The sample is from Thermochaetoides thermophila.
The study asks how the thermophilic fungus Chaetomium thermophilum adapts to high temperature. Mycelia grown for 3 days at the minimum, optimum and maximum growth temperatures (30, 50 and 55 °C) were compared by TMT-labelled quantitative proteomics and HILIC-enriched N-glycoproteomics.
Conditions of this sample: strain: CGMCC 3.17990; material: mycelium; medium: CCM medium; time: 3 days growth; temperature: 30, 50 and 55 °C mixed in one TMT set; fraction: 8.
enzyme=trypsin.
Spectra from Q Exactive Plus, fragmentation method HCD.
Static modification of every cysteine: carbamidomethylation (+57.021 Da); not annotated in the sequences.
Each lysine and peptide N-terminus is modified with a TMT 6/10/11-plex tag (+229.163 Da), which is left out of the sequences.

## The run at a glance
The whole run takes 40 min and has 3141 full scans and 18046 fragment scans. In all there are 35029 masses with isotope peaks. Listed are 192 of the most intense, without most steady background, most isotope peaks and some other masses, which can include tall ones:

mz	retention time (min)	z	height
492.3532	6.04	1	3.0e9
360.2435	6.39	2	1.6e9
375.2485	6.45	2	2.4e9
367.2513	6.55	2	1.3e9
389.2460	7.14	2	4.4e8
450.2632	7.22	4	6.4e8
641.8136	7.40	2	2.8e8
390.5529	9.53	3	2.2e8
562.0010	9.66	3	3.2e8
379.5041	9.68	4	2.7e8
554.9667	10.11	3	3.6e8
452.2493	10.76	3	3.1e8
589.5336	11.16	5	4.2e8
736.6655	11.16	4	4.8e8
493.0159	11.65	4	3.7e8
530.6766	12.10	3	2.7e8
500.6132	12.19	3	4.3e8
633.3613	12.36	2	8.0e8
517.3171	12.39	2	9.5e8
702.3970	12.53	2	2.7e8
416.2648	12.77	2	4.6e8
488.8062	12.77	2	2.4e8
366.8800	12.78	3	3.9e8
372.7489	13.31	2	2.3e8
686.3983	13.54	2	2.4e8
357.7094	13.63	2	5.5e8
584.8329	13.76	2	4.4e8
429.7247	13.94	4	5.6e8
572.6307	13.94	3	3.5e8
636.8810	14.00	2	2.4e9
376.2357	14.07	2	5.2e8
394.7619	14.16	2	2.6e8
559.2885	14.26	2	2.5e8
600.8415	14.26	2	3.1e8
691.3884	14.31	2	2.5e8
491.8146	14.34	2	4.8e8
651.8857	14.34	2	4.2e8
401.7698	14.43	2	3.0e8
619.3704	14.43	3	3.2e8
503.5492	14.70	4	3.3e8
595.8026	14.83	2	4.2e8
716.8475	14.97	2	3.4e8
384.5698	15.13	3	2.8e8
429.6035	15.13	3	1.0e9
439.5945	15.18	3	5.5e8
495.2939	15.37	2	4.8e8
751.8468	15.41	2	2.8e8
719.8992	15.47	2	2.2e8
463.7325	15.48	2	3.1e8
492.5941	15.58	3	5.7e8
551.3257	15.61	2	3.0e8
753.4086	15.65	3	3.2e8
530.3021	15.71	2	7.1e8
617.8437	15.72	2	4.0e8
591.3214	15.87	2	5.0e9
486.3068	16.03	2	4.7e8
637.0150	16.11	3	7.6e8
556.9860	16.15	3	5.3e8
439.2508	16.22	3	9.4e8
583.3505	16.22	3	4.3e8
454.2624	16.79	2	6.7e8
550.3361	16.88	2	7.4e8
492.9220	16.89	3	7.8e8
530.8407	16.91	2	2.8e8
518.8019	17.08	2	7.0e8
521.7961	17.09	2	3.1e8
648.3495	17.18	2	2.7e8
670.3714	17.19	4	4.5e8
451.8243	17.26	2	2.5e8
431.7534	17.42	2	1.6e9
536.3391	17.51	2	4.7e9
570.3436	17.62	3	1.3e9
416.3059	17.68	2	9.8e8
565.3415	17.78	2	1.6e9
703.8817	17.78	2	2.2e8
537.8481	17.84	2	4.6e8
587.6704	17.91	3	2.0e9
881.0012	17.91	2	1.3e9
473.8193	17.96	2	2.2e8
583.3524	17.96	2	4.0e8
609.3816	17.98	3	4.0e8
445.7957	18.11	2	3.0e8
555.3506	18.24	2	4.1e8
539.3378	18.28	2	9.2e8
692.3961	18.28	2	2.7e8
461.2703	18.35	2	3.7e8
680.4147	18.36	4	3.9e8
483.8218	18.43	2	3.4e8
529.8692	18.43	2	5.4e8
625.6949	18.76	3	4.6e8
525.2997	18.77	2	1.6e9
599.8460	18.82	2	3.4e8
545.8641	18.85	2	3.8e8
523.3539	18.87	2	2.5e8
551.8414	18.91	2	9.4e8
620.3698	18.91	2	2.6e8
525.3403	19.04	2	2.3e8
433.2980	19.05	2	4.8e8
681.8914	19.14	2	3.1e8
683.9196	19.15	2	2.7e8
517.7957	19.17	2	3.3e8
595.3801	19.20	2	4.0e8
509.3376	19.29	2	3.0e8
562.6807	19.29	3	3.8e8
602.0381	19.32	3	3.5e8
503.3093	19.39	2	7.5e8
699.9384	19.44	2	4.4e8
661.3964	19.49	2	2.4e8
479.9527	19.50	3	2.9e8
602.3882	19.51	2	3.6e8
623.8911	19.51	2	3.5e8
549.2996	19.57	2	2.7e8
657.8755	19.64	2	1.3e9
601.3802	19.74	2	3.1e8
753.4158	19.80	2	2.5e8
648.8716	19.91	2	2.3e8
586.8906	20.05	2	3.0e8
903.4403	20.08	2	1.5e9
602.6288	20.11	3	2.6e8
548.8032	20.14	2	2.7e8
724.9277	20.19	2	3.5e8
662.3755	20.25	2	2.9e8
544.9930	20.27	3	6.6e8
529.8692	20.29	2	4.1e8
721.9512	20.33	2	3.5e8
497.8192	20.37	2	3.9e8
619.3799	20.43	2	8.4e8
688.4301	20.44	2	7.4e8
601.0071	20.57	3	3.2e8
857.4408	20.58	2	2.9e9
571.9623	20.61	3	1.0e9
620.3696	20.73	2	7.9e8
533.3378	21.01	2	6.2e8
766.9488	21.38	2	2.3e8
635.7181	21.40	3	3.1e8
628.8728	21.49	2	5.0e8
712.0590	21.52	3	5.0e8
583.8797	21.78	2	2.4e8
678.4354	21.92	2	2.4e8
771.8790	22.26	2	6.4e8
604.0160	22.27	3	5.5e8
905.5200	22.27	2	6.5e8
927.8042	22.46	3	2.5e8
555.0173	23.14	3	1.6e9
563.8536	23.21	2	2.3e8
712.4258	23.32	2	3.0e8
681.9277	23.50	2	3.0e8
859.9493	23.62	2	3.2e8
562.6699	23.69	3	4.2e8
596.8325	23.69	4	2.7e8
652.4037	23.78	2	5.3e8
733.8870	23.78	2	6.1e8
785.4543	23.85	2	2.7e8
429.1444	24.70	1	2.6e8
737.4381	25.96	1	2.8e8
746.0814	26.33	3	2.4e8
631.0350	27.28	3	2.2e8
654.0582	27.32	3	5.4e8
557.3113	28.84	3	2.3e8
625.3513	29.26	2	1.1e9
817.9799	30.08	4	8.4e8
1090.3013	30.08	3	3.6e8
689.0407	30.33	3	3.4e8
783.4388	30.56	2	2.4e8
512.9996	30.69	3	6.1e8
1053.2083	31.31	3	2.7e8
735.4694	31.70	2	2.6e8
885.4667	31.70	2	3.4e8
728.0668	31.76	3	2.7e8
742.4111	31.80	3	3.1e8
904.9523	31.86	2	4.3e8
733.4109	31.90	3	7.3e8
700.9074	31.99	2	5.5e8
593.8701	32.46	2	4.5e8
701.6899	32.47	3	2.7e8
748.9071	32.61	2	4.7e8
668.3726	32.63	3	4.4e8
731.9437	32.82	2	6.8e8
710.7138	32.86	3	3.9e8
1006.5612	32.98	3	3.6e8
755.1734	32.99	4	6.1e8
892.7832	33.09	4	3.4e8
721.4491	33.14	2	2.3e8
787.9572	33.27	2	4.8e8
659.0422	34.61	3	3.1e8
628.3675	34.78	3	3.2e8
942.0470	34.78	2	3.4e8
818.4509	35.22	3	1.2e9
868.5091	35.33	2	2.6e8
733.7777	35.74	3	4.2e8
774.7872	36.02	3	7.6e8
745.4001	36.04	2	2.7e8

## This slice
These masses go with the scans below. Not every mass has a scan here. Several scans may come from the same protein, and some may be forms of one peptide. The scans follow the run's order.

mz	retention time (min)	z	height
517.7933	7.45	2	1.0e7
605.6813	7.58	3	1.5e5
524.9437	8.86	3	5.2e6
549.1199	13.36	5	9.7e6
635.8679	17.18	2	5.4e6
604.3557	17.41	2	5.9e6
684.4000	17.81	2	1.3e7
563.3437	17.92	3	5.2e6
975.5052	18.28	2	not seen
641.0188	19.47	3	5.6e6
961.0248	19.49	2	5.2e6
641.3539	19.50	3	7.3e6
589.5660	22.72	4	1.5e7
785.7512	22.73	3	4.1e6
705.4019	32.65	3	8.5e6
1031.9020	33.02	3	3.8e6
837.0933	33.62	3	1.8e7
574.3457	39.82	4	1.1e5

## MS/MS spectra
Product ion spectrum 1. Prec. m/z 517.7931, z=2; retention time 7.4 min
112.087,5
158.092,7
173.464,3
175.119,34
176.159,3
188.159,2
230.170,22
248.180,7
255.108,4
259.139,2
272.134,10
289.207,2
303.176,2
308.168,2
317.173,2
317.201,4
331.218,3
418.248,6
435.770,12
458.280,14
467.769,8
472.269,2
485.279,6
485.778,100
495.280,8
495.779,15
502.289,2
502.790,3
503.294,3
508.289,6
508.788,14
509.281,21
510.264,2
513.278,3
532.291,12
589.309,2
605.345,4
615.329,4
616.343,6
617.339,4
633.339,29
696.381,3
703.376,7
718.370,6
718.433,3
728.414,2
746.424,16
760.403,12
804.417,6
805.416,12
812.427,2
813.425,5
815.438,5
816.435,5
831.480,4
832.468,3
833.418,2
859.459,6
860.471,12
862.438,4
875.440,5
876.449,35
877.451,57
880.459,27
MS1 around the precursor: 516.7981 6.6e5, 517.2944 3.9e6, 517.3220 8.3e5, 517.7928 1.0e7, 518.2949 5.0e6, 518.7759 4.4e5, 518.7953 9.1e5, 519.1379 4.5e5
Annotation: 112.087: R-NH3 immonium; 158.092: y(1)-NH3; 175.119: y(1); 230.170: intact tag; 272.134: y(2)-NH3; 289.207: a(1); 317.201: b(1); 418.248: b(2); 485.279: y(4)-H2O; 503.294: y(4); 508.788: parent-H2O 2+; 509.281: parent-NH3 2+; 532.291: b(3); 605.345: a(4); 615.329: b(4)-H2O; 617.339: y(5); 633.339: b(4); 718.433: a(5); 728.414: b(5)-H2O; 746.424: b(5); 832.468: a(6); 860.471: b(6)
Best match: STNTLNR 0.99
Protein: Pumilio domain-containing protein (CTHT_0002090, G0RZ87, Chaetomium thermophilum)

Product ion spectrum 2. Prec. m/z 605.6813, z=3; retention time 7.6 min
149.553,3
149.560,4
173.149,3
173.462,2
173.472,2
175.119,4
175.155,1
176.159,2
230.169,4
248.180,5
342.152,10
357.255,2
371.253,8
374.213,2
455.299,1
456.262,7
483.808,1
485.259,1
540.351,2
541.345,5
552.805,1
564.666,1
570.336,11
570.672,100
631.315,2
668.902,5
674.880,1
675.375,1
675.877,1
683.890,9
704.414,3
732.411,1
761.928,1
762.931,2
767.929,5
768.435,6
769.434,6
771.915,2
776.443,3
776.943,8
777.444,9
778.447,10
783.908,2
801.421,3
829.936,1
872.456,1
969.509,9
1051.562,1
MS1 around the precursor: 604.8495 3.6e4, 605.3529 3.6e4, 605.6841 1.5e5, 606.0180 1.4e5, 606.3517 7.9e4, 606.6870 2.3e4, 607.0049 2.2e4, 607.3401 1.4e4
Annotation: nothing assigned
Best match: unidentified

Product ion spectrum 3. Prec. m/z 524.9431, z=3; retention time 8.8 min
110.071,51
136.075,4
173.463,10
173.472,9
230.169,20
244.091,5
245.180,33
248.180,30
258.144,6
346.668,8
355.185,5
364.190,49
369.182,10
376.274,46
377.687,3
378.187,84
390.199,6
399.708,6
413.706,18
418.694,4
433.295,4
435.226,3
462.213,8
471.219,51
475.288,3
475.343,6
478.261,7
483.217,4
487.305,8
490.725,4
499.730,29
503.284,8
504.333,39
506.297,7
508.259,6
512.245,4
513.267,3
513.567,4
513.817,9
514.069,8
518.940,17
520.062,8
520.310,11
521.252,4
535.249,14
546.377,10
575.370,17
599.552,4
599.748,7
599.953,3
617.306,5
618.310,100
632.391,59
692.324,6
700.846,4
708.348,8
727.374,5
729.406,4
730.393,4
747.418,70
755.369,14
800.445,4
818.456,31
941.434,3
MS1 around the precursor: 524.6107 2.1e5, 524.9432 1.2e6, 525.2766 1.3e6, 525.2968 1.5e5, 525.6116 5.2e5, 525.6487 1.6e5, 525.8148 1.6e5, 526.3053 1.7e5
Annotation: 110.071: H immonium; 230.169: intact tag; 244.091: internal-ADG; 369.182: b(4)-H2O 2+; 376.274: y(1); 378.187: b(4) 2+; 390.199: b(1); 413.706: b(5) 2+; 462.213: b(6)-H2O 2+; 471.219: b(6) 2+; 475.288: a(2); 478.261: y(7) 2+; 487.305: y(2)-NH3; 490.725: b(7)-H2O 2+; 499.730: b(7) 2+; 503.284: b(2); 504.333: y(2); 518.940: parent-H2O 3+; 535.249: b(8) 2+; 575.370: y(3); 618.310: b(3); 632.391: y(4); 727.374: a(4); 729.406: y(5)-H2O; 730.393: y(5)-NH3; 747.418: y(5); 755.369: b(4); 800.445: y(6)-H2O; 818.456: y(6); 941.434: b(6)
Best match: CIDHADGAQK 0.99
Protein: Pumilio domain-containing protein (CTHT_0002090, G0RZ87, Chaetomium thermophilum)

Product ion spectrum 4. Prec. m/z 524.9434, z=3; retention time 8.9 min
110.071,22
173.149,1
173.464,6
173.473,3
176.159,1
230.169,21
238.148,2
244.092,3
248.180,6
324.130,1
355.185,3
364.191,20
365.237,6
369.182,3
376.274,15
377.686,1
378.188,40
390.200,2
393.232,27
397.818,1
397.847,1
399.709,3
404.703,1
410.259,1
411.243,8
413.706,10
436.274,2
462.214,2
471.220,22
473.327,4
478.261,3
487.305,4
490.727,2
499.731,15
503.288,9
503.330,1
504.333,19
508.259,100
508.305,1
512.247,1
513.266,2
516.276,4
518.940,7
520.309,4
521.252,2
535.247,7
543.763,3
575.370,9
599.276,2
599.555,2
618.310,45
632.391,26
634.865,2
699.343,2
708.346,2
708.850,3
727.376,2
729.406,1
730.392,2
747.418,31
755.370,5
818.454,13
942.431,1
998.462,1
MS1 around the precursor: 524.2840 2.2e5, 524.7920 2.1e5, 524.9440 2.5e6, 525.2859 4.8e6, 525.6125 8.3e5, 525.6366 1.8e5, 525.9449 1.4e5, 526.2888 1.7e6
Same precursor as scan 3 and at about the same time. Shared peaks include that scan's b(8) 2+, y(1), y(2), y(3), y(4), y(5), y(6) and y(7) 2+.
Annotation: 110.071: H immonium; 230.169: intact tag; 244.092: internal-ADG; 324.130: internal-DHA; 369.182: b(4)-H2O 2+; 376.274: y(1); 378.188: b(4) 2+; 390.200: b(1); 404.703: b(5)-H2O 2+; 413.706: b(5) 2+; 462.214: b(6)-H2O 2+; 471.220: b(6) 2+; 478.261: y(7) 2+; 487.305: y(2)-NH3; 490.727: b(7)-H2O 2+; 499.731: b(7) 2+; 503.288: b(2); 504.333: y(2); 518.940: parent-H2O 3+; 535.247: b(8) 2+; 575.370: y(3); 599.276: b(9) 2+; 618.310: b(3); 632.391: y(4); 727.376: a(4); 729.406: y(5)-H2O; 730.392: y(5)-NH3; 747.418: y(5); 755.370: b(4); 818.454: y(6); 998.462: b(7)
Best match: CIDHADGAQK 0.99
Protein: Pumilio domain-containing protein (CTHT_0002090, G0RZ87, Chaetomium thermophilum)

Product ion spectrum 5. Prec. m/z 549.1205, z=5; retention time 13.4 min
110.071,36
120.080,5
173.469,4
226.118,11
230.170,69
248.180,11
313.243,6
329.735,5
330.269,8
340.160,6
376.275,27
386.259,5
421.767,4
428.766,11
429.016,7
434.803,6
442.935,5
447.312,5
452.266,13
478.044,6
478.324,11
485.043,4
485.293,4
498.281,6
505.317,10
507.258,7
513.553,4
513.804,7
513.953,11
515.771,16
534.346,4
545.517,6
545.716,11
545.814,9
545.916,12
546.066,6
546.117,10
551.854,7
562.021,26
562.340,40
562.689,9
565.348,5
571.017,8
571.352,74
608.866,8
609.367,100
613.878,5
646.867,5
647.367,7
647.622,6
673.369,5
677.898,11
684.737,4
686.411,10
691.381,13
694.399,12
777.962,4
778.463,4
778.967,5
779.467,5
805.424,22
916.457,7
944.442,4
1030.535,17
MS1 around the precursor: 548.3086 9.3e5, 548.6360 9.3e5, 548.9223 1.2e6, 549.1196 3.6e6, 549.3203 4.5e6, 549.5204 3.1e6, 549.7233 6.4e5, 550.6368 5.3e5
Annotation: 110.071: H immonium; 120.080: F immonium; 226.118: internal-PQ; 230.170: intact tag; 329.735: b(2) 2+; 340.160: internal-PQN; 376.275: y(1); 434.803: b(4) 2+; 452.266: b(8) 3+; 478.324: b(5) 2+; 505.317: y(2); 507.258: y(7)-NH3 2+; 515.771: y(7) 2+; 545.517: parent-H2O 5+; 545.716: parent-NH3 5+; 545.916: parent-NH3 5+ isotope; 546.117: parent-NH3 5+ 2nd isotope; 551.854: b(6) 2+; 562.340: y(3); 571.352: b(9) 3+; 609.367: b(7) 2+; 673.369: y(4)-H2O; 677.898: b(8) 2+; 691.381: y(4); 694.399: y(8) 2+; 805.424: y(5); 916.457: y(6)-NH3; 1030.535: y(7)
Best match: AKPLSFDHKPQNEGEK 0.99
Protein: Protein phosphatase 2C homolog 2 (CTHT_0050940, G0SD91, Chaetomium thermophilum)

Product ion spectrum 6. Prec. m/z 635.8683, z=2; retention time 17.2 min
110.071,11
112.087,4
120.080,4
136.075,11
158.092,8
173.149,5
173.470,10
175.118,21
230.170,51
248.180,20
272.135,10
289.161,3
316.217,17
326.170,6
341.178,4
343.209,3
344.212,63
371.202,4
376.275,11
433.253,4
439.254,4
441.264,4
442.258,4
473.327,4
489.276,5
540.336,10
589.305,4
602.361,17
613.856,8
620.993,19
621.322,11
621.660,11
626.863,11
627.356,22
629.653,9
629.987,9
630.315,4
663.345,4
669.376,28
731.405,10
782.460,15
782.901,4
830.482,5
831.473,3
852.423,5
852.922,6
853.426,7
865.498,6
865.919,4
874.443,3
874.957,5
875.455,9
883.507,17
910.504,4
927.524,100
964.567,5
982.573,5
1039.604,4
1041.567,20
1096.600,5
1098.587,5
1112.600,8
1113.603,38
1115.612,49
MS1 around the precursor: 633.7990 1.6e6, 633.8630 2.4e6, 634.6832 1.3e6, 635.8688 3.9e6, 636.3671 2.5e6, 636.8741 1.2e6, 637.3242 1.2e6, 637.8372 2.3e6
Annotation: 112.087: R-NH3 immonium; 158.092: y(1)-NH3; 175.118: y(1); 230.170: intact tag; 272.135: y(3)-NH3; 289.161: y(3); 316.217: a(1); 326.170: internal-PVE; 344.212: b(1); 371.202: y(4)-NH3; 439.254: internal-PVEI; 441.264: b(2); 489.276: y(5); 540.336: b(3); 602.361: y(6); 626.863: parent-H2O 2+; 627.356: parent-NH3 2+; 669.376: b(4); 731.405: y(7); 782.460: b(5); 865.498: b(6)-H2O; 883.507: b(6); 910.504: y(9)-NH3; 927.524: y(9); 964.567: b(7)-H2O; 982.573: b(7); 1039.604: b(8)
Best match: NPVEITVGGR 0.99
Protein: RNA helicase (CTHT_0009560, G0S0C8, Chaetomium thermophilum)

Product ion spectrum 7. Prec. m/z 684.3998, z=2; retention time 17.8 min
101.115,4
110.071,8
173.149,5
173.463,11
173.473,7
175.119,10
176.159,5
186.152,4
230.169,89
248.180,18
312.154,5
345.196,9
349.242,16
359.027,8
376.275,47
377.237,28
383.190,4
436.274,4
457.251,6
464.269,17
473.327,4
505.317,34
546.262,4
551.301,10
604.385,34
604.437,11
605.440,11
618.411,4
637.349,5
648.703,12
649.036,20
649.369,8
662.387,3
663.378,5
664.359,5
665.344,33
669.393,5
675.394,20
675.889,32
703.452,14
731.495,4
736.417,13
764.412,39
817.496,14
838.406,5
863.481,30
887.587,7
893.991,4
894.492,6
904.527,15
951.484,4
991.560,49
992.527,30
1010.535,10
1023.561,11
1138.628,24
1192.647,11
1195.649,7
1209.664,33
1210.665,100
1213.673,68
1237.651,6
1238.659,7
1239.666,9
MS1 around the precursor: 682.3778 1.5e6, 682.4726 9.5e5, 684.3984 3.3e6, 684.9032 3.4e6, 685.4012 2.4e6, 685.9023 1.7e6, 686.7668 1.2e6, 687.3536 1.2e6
Annotation: 230.169: intact tag; 349.242: a(1); 376.275: y(1); 377.237: b(1); 436.274: a(2); 464.269: b(2); 505.317: y(2); 551.301: b(3); 604.385: y(3); 637.349: a(4); 665.344: b(4); 675.394: parent-H2O 2+; 675.889: parent-NH3 2+; 703.452: y(4); 736.417: a(5); 764.412: b(5); 817.496: y(5); 863.481: b(6); 904.527: y(6); 991.560: y(7); 992.527: b(7)
Best match: FSSNVVEK 0.99
Protein: Pumilio domain-containing protein (CTHT_0002090, G0RZ87, Chaetomium thermophilum)

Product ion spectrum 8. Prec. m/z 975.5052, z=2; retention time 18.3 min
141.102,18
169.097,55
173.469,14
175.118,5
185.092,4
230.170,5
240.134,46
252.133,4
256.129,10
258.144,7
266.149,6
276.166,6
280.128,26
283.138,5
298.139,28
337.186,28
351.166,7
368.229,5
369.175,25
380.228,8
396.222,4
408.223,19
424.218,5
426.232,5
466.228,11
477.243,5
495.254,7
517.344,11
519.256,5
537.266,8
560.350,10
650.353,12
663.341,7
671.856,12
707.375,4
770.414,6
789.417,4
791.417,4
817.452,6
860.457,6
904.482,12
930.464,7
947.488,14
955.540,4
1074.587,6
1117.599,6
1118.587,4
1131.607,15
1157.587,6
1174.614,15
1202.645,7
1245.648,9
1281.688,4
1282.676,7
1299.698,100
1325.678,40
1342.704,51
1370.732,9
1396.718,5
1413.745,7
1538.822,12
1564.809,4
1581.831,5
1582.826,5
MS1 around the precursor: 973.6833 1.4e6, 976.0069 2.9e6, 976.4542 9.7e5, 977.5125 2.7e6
Annotation: nothing assigned
Best match: not identified

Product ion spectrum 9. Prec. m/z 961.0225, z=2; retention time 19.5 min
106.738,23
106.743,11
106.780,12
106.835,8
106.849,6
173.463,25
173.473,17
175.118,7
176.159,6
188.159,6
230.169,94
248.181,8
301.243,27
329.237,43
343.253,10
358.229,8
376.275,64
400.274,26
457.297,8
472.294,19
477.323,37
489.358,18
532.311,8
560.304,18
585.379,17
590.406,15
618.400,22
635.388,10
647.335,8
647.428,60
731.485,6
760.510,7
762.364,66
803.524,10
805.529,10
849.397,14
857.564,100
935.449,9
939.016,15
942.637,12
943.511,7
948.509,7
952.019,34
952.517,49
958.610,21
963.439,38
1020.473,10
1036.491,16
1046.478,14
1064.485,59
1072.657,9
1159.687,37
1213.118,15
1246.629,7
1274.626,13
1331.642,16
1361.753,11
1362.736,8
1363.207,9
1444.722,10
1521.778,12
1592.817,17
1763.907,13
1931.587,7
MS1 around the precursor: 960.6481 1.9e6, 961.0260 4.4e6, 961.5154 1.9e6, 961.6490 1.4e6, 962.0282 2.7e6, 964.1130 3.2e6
Annotation: 230.169: intact tag; 301.243: a(1); 329.237: b(1); 376.275: y(1); 400.274: b(2); 477.323: y(2); 532.311: a(3); 560.304: b(3); 590.406: y(3); 647.335: b(4); 647.428: y(4); 760.510: y(5); 762.364: b(5); 849.397: b(6); 857.564: y(6); 935.449: a(7); 952.019: parent-H2O 2+; 952.517: parent-NH3 2+; 958.610: y(7); 963.439: b(7); 1036.491: a(8); 1046.478: b(8)-H2O; 1064.485: b(8); 1072.657: y(8); 1159.687: y(9); 1246.629: a(10); 1274.626: b(10); 1331.642: b(11); 1361.753: y(11); 1444.722: b(12); 1521.778: y(12); 1592.817: y(13)
Best match: VACSDSNTPIGLTK 0.99
Protein: Extracellular membrane protein CFEM domain-containing protein (CTHT_0035170, G0S6Q0, Chaetomium thermophilum)

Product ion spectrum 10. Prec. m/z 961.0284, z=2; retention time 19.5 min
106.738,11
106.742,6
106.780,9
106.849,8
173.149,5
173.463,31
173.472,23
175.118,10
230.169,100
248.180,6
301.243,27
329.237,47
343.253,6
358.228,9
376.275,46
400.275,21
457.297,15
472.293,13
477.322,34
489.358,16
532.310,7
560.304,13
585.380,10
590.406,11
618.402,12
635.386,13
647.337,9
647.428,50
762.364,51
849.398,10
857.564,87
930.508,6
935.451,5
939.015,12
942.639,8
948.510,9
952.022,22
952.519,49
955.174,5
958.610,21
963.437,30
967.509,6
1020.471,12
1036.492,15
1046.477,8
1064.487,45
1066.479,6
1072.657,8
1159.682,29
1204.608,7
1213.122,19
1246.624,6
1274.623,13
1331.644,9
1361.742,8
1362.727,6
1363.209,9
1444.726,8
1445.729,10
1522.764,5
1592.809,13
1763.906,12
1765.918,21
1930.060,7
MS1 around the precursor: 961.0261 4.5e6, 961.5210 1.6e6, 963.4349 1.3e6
Same precursor as scan 9 and at about the same time. The peaks in common include scan 9's y(3), y(4), y(6), y(7), y(8), y(9), y(11) and y(13).
Annotation: 230.169: intact tag; 301.243: a(1); 329.237: b(1); 376.275: y(1); 400.275: b(2); 477.322: y(2); 532.310: a(3); 560.304: b(3); 590.406: y(3); 647.337: b(4); 647.428: y(4); 762.364: b(5); 849.398: b(6); 857.564: y(6); 952.022: parent-H2O 2+; 952.519: parent-NH3 2+; 958.610: y(7); 963.437: b(7); 1036.492: a(8); 1046.477: b(8)-H2O; 1064.487: b(8); 1072.657: y(8); 1159.682: y(9); 1246.624: a(10); 1274.623: b(10); 1331.644: b(11); 1361.742: y(11); 1444.726: b(12); 1445.729: b(12) isotope; 1592.809: y(13)
Best match: VACSDSNTPIGLTK 0.99
Protein: Extracellular membrane protein CFEM domain-containing protein (CTHT_0035170, G0S6Q0, Chaetomium thermophilum)

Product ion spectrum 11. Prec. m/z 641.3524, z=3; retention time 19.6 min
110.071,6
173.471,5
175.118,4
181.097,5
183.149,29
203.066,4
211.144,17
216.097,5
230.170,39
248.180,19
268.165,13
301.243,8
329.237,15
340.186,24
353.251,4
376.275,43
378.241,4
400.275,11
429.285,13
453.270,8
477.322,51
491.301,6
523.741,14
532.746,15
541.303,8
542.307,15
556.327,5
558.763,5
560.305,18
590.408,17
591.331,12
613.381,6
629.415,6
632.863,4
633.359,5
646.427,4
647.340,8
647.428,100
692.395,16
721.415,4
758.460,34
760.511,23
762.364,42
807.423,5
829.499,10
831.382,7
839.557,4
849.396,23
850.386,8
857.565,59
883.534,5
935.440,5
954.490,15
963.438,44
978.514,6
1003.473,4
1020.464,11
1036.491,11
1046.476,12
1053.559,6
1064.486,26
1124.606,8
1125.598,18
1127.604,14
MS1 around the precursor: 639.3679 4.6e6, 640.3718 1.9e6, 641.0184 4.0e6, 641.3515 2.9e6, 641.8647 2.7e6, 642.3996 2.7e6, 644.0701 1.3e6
Annotation: 183.149: internal-PI-CO; 203.066: internal-SD; 211.144: internal-PI; 216.097: internal-NT; 230.170: intact tag; 268.165: internal-PIG; 301.243: a(1); 329.237: b(1); 376.275: y(1); 400.275: b(2); 429.285: y(6) 2+; 477.322: y(2); 560.305: b(3); 590.408: y(3); 629.415: y(4)-H2O; 647.340: b(4); 647.428: y(4); 760.511: y(5); 762.364: b(5); 831.382: b(6)-H2O; 839.557: y(6)-H2O; 849.396: b(6); 857.565: y(6); 935.440: a(7); 963.438: b(7); 1036.491: a(8); 1046.476: b(8)-H2O; 1064.486: b(8)
Best match: VACSDSNTPIGLTK as its M+1 isotope 0.99
Protein: Extracellular membrane protein CFEM domain-containing protein (CTHT_0035170, G0S6Q0, Chaetomium thermophilum)

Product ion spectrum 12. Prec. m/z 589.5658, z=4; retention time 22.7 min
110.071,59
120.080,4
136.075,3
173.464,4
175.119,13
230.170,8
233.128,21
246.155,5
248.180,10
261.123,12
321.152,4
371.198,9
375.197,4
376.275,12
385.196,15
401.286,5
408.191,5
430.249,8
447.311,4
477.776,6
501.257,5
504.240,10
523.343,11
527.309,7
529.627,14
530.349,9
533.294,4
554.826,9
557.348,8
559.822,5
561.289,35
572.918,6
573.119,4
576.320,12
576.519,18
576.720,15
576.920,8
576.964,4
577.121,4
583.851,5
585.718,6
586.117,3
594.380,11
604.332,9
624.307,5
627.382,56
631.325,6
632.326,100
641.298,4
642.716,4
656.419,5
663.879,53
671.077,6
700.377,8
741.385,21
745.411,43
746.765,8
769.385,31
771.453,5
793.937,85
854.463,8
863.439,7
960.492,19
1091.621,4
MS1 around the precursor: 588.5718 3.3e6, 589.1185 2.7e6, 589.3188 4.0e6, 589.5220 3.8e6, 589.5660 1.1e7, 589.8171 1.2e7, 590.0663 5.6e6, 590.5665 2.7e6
Annotation: 110.071: H immonium; 120.080: F immonium; 136.075: Y immonium; 175.119: y(1); 230.170: intact tag; 233.128: internal-PY-CO; 261.123: internal-PY; 385.196: b(5) 2+; 401.286: y(3); 408.191: internal-PYF; 430.249: b(2); 529.627: y(13) 3+; 533.294: a(3); 554.826: y(9) 2+; 561.289: b(3); 576.964: b(13) 3+; 604.332: a(4); 624.307: b(9) 2+; 627.382: y(5); 632.326: b(4); 663.879: y(11) 2+; 745.411: y(12) 2+; 769.385: b(5); 793.937: y(13) 2+; 1091.621: y(9)-NH3
Best match: EAMAHPYFAPIRDPEILR 0.99
Protein: Casein kinase II subunit alpha (CTHT_0060510, G0SF20, Chaetomium thermophilum)

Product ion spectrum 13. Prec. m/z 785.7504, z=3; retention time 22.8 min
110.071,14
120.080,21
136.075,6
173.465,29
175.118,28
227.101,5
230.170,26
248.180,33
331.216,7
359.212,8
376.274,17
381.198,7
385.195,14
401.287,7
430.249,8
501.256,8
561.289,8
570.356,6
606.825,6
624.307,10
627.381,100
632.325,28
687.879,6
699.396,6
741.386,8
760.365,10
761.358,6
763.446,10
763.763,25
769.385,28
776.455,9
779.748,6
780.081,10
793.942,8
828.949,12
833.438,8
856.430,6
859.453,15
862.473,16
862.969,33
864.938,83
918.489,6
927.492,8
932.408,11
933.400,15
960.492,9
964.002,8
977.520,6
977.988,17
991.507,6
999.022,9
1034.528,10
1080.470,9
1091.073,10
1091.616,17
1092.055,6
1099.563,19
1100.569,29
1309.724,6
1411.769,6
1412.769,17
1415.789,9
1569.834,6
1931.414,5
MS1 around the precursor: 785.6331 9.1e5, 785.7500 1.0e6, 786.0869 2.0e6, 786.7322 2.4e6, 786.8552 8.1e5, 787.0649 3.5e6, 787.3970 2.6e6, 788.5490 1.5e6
The same neutral mass as scan 12, at another charge and at about the same time. Recurring here: that scan's b(4), b(5), b(5) 2+, b(9) 2+, y(1), y(3), y(5) and y(13) 2+.
Annotation: 110.071: H immonium; 120.080: F immonium; 136.075: Y immonium; 175.118: y(1); 227.101: internal-PE; 230.170: intact tag; 331.216: a(1); 359.212: b(1); 385.195: b(5) 2+; 401.287: y(3); 430.249: b(2); 561.289: b(3); 624.307: b(9) 2+; 627.381: y(5); 632.325: b(4); 741.386: a(5); 769.385: b(5); 779.748: parent-H2O 3+; 780.081: parent-NH3 3+; 793.942: y(13) 2+; 856.430: b(13)-NH3 2+; 862.473: y(14) 2+; 862.969: y(14) 2+ isotope; 864.938: b(13) 2+; 977.988: b(15) 2+; 999.022: y(17) 2+; 1034.528: b(16) 2+; 1091.073: b(17) 2+; 1091.616: y(9)-NH3; 1309.724: y(11)-NH3; 1569.834: y(13)-NH3
Best match: EAMAHPYFAPIRDPEILR 0.99
Protein: Casein kinase II subunit alpha (CTHT_0060510, G0SF20, Chaetomium thermophilum)

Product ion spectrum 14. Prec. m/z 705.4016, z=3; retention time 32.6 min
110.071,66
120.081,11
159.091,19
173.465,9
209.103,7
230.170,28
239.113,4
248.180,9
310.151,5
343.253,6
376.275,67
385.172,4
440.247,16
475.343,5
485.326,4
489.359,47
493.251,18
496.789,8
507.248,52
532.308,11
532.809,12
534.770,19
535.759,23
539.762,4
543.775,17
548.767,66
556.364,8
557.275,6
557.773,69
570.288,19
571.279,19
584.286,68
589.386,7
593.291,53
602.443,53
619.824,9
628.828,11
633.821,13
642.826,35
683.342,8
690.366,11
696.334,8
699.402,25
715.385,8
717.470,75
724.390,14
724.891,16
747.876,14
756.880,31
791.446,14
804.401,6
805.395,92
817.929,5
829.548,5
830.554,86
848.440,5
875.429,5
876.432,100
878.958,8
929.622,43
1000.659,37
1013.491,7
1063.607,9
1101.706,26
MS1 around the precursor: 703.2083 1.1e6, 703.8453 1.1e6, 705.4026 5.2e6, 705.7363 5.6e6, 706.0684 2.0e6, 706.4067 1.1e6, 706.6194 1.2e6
Annotation: 110.071: H immonium; 209.103: internal-AH; 230.170: intact tag; 239.113: internal-HT; 310.151: internal-AHT; 343.253: b(1); 376.275: y(1); 489.359: y(2); 507.248: b(7) 2+; 548.767: b(8)-H2O 2+; 557.773: b(8) 2+; 584.286: b(9)-H2O 2+; 593.291: b(9) 2+; 602.443: y(3); 633.821: b(10)-H2O 2+; 642.826: b(10) 2+; 690.366: b(4); 699.402: parent-H2O 3+; 717.470: y(4); 747.876: b(12)-H2O 2+; 756.880: b(12) 2+; 805.395: b(5); 830.554: y(5); 848.440: a(6); 876.432: b(6); 929.622: y(6); 1000.659: y(7); 1013.491: b(7); 1101.706: y(8)
Best match: ISMEDAHTAVLDLLK 0.99
Protein: Protein phosphatase 2C homolog 2 (CTHT_0050940, G0SD91, Chaetomium thermophilum)

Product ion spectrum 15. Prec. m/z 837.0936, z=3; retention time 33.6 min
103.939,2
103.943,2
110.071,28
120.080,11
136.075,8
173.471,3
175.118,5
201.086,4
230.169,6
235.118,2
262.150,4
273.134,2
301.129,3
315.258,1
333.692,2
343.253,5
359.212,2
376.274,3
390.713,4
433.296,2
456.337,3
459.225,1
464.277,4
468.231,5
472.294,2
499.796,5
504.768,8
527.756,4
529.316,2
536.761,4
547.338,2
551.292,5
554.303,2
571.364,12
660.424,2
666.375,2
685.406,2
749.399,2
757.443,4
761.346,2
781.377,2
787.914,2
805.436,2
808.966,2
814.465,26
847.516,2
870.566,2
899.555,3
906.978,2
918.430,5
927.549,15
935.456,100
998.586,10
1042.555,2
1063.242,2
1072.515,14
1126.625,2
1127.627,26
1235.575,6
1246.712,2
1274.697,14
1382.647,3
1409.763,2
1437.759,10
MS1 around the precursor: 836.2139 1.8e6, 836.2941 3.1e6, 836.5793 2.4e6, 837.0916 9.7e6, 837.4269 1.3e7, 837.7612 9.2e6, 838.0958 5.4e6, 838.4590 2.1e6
Annotation: 110.071: H immonium; 120.080: F immonium; 136.075: Y immonium; 175.118: y(1); 201.086: internal-AE; 230.169: intact tag; 235.118: internal-HP; 273.134: internal-YH-CO; 301.129: internal-YH; 315.258: a(1); 343.253: b(1); 456.337: b(2); 459.225: y(8)-H2O 2+; 468.231: y(8) 2+; 527.756: y(9)-H2O 2+; 536.761: y(9) 2+; 551.292: y(4); 571.364: b(3); 757.443: b(4); 781.377: y(6); 787.914: b(11) 2+; 814.465: b(5); 899.555: a(6); 918.430: y(8)-NH3; 927.549: b(6); 935.456: y(8); 998.586: b(7); 1072.515: y(9); 1127.627: b(8); 1235.575: y(10); 1274.697: b(9); 1382.647: y(11); 1409.763: a(10); 1437.759: b(10)
Best match: LIDWGLAEFYHPGTEYNVR 0.99
Protein: Casein kinase II subunit alpha (CTHT_0060510, G0SF20, Chaetomium thermophilum)

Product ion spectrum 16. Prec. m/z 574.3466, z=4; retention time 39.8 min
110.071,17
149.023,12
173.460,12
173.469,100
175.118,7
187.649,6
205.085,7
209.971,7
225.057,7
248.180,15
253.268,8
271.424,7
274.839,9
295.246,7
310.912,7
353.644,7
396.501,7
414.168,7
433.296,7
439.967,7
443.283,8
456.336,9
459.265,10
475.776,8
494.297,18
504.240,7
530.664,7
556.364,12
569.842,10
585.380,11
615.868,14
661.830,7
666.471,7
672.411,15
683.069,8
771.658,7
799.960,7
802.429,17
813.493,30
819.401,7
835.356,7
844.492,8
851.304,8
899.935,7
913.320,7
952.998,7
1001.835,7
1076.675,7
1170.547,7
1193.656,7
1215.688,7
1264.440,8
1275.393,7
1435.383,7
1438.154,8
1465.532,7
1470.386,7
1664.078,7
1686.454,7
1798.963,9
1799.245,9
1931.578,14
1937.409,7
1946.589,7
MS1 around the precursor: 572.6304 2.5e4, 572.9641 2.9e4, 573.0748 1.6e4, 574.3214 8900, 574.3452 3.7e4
Annotation: nothing assigned
Best match: none found

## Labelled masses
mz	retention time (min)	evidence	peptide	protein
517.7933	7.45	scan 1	STNTLNR	Pumilio domain-containing protein (G0RZ87)
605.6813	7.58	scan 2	not assigned	-
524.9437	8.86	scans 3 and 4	CIDHADGAQK	Pumilio domain-containing protein (G0RZ87)
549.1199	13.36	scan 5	AKPLSFDHKPQNEGEK	Protein phosphatase 2C homolog 2 (G0SD91)
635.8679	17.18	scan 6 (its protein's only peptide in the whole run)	NPVEITVGGR	RNA helicase (G0S0C8) (rests on one peptide)
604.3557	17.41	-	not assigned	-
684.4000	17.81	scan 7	FSSNVVEK	Pumilio domain-containing protein (G0RZ87)
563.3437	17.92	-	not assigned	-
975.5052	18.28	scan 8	not assigned	-
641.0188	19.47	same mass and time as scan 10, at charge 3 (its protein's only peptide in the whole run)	VACSDSNTPIGLTK	Extracellular membrane protein CFEM domain-containing protein (G0S6Q0) (rests on one peptide)
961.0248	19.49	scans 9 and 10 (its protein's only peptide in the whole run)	VACSDSNTPIGLTK	Extracellular membrane protein CFEM domain-containing protein (G0S6Q0) (rests on one peptide)
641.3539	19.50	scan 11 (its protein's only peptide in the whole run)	VACSDSNTPIGLTK as its M+1 isotope	Extracellular membrane protein CFEM domain-containing protein (G0S6Q0) (rests on one peptide)
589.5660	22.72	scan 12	EAMAHPYFAPIRDPEILR	Casein kinase II subunit alpha (G0SF20)
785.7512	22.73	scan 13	EAMAHPYFAPIRDPEILR	Casein kinase II subunit alpha (G0SF20)
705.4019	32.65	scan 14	ISMEDAHTAVLDLLK	Protein phosphatase 2C homolog 2 (G0SD91)
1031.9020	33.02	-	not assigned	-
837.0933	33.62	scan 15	LIDWGLAEFYHPGTEYNVR	Casein kinase II subunit alpha (G0SF20)
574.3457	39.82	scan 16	not assigned	-

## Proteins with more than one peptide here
- Scans 1, 3, 4 and 7: 3 peptides of Pumilio domain-containing protein (CTHT_0002090, G0RZ87, Chaetomium thermophilum). These scans cover residues 213-219, 759-768 and 823-830 of its 1033 residues.
- Scans 5 and 14: 2 peptides of Protein phosphatase 2C homolog 2 (CTHT_0050940, G0SD91, Chaetomium thermophilum). These scans cover residues 34-48 and 156-171 of its 437 residues.
- Scans 12, 13 and 15: 2 peptides of Casein kinase II subunit alpha (CTHT_0060510, G0SF20, Chaetomium thermophilum). These scans cover residues 263-281 and 407-424 of its 436 residues.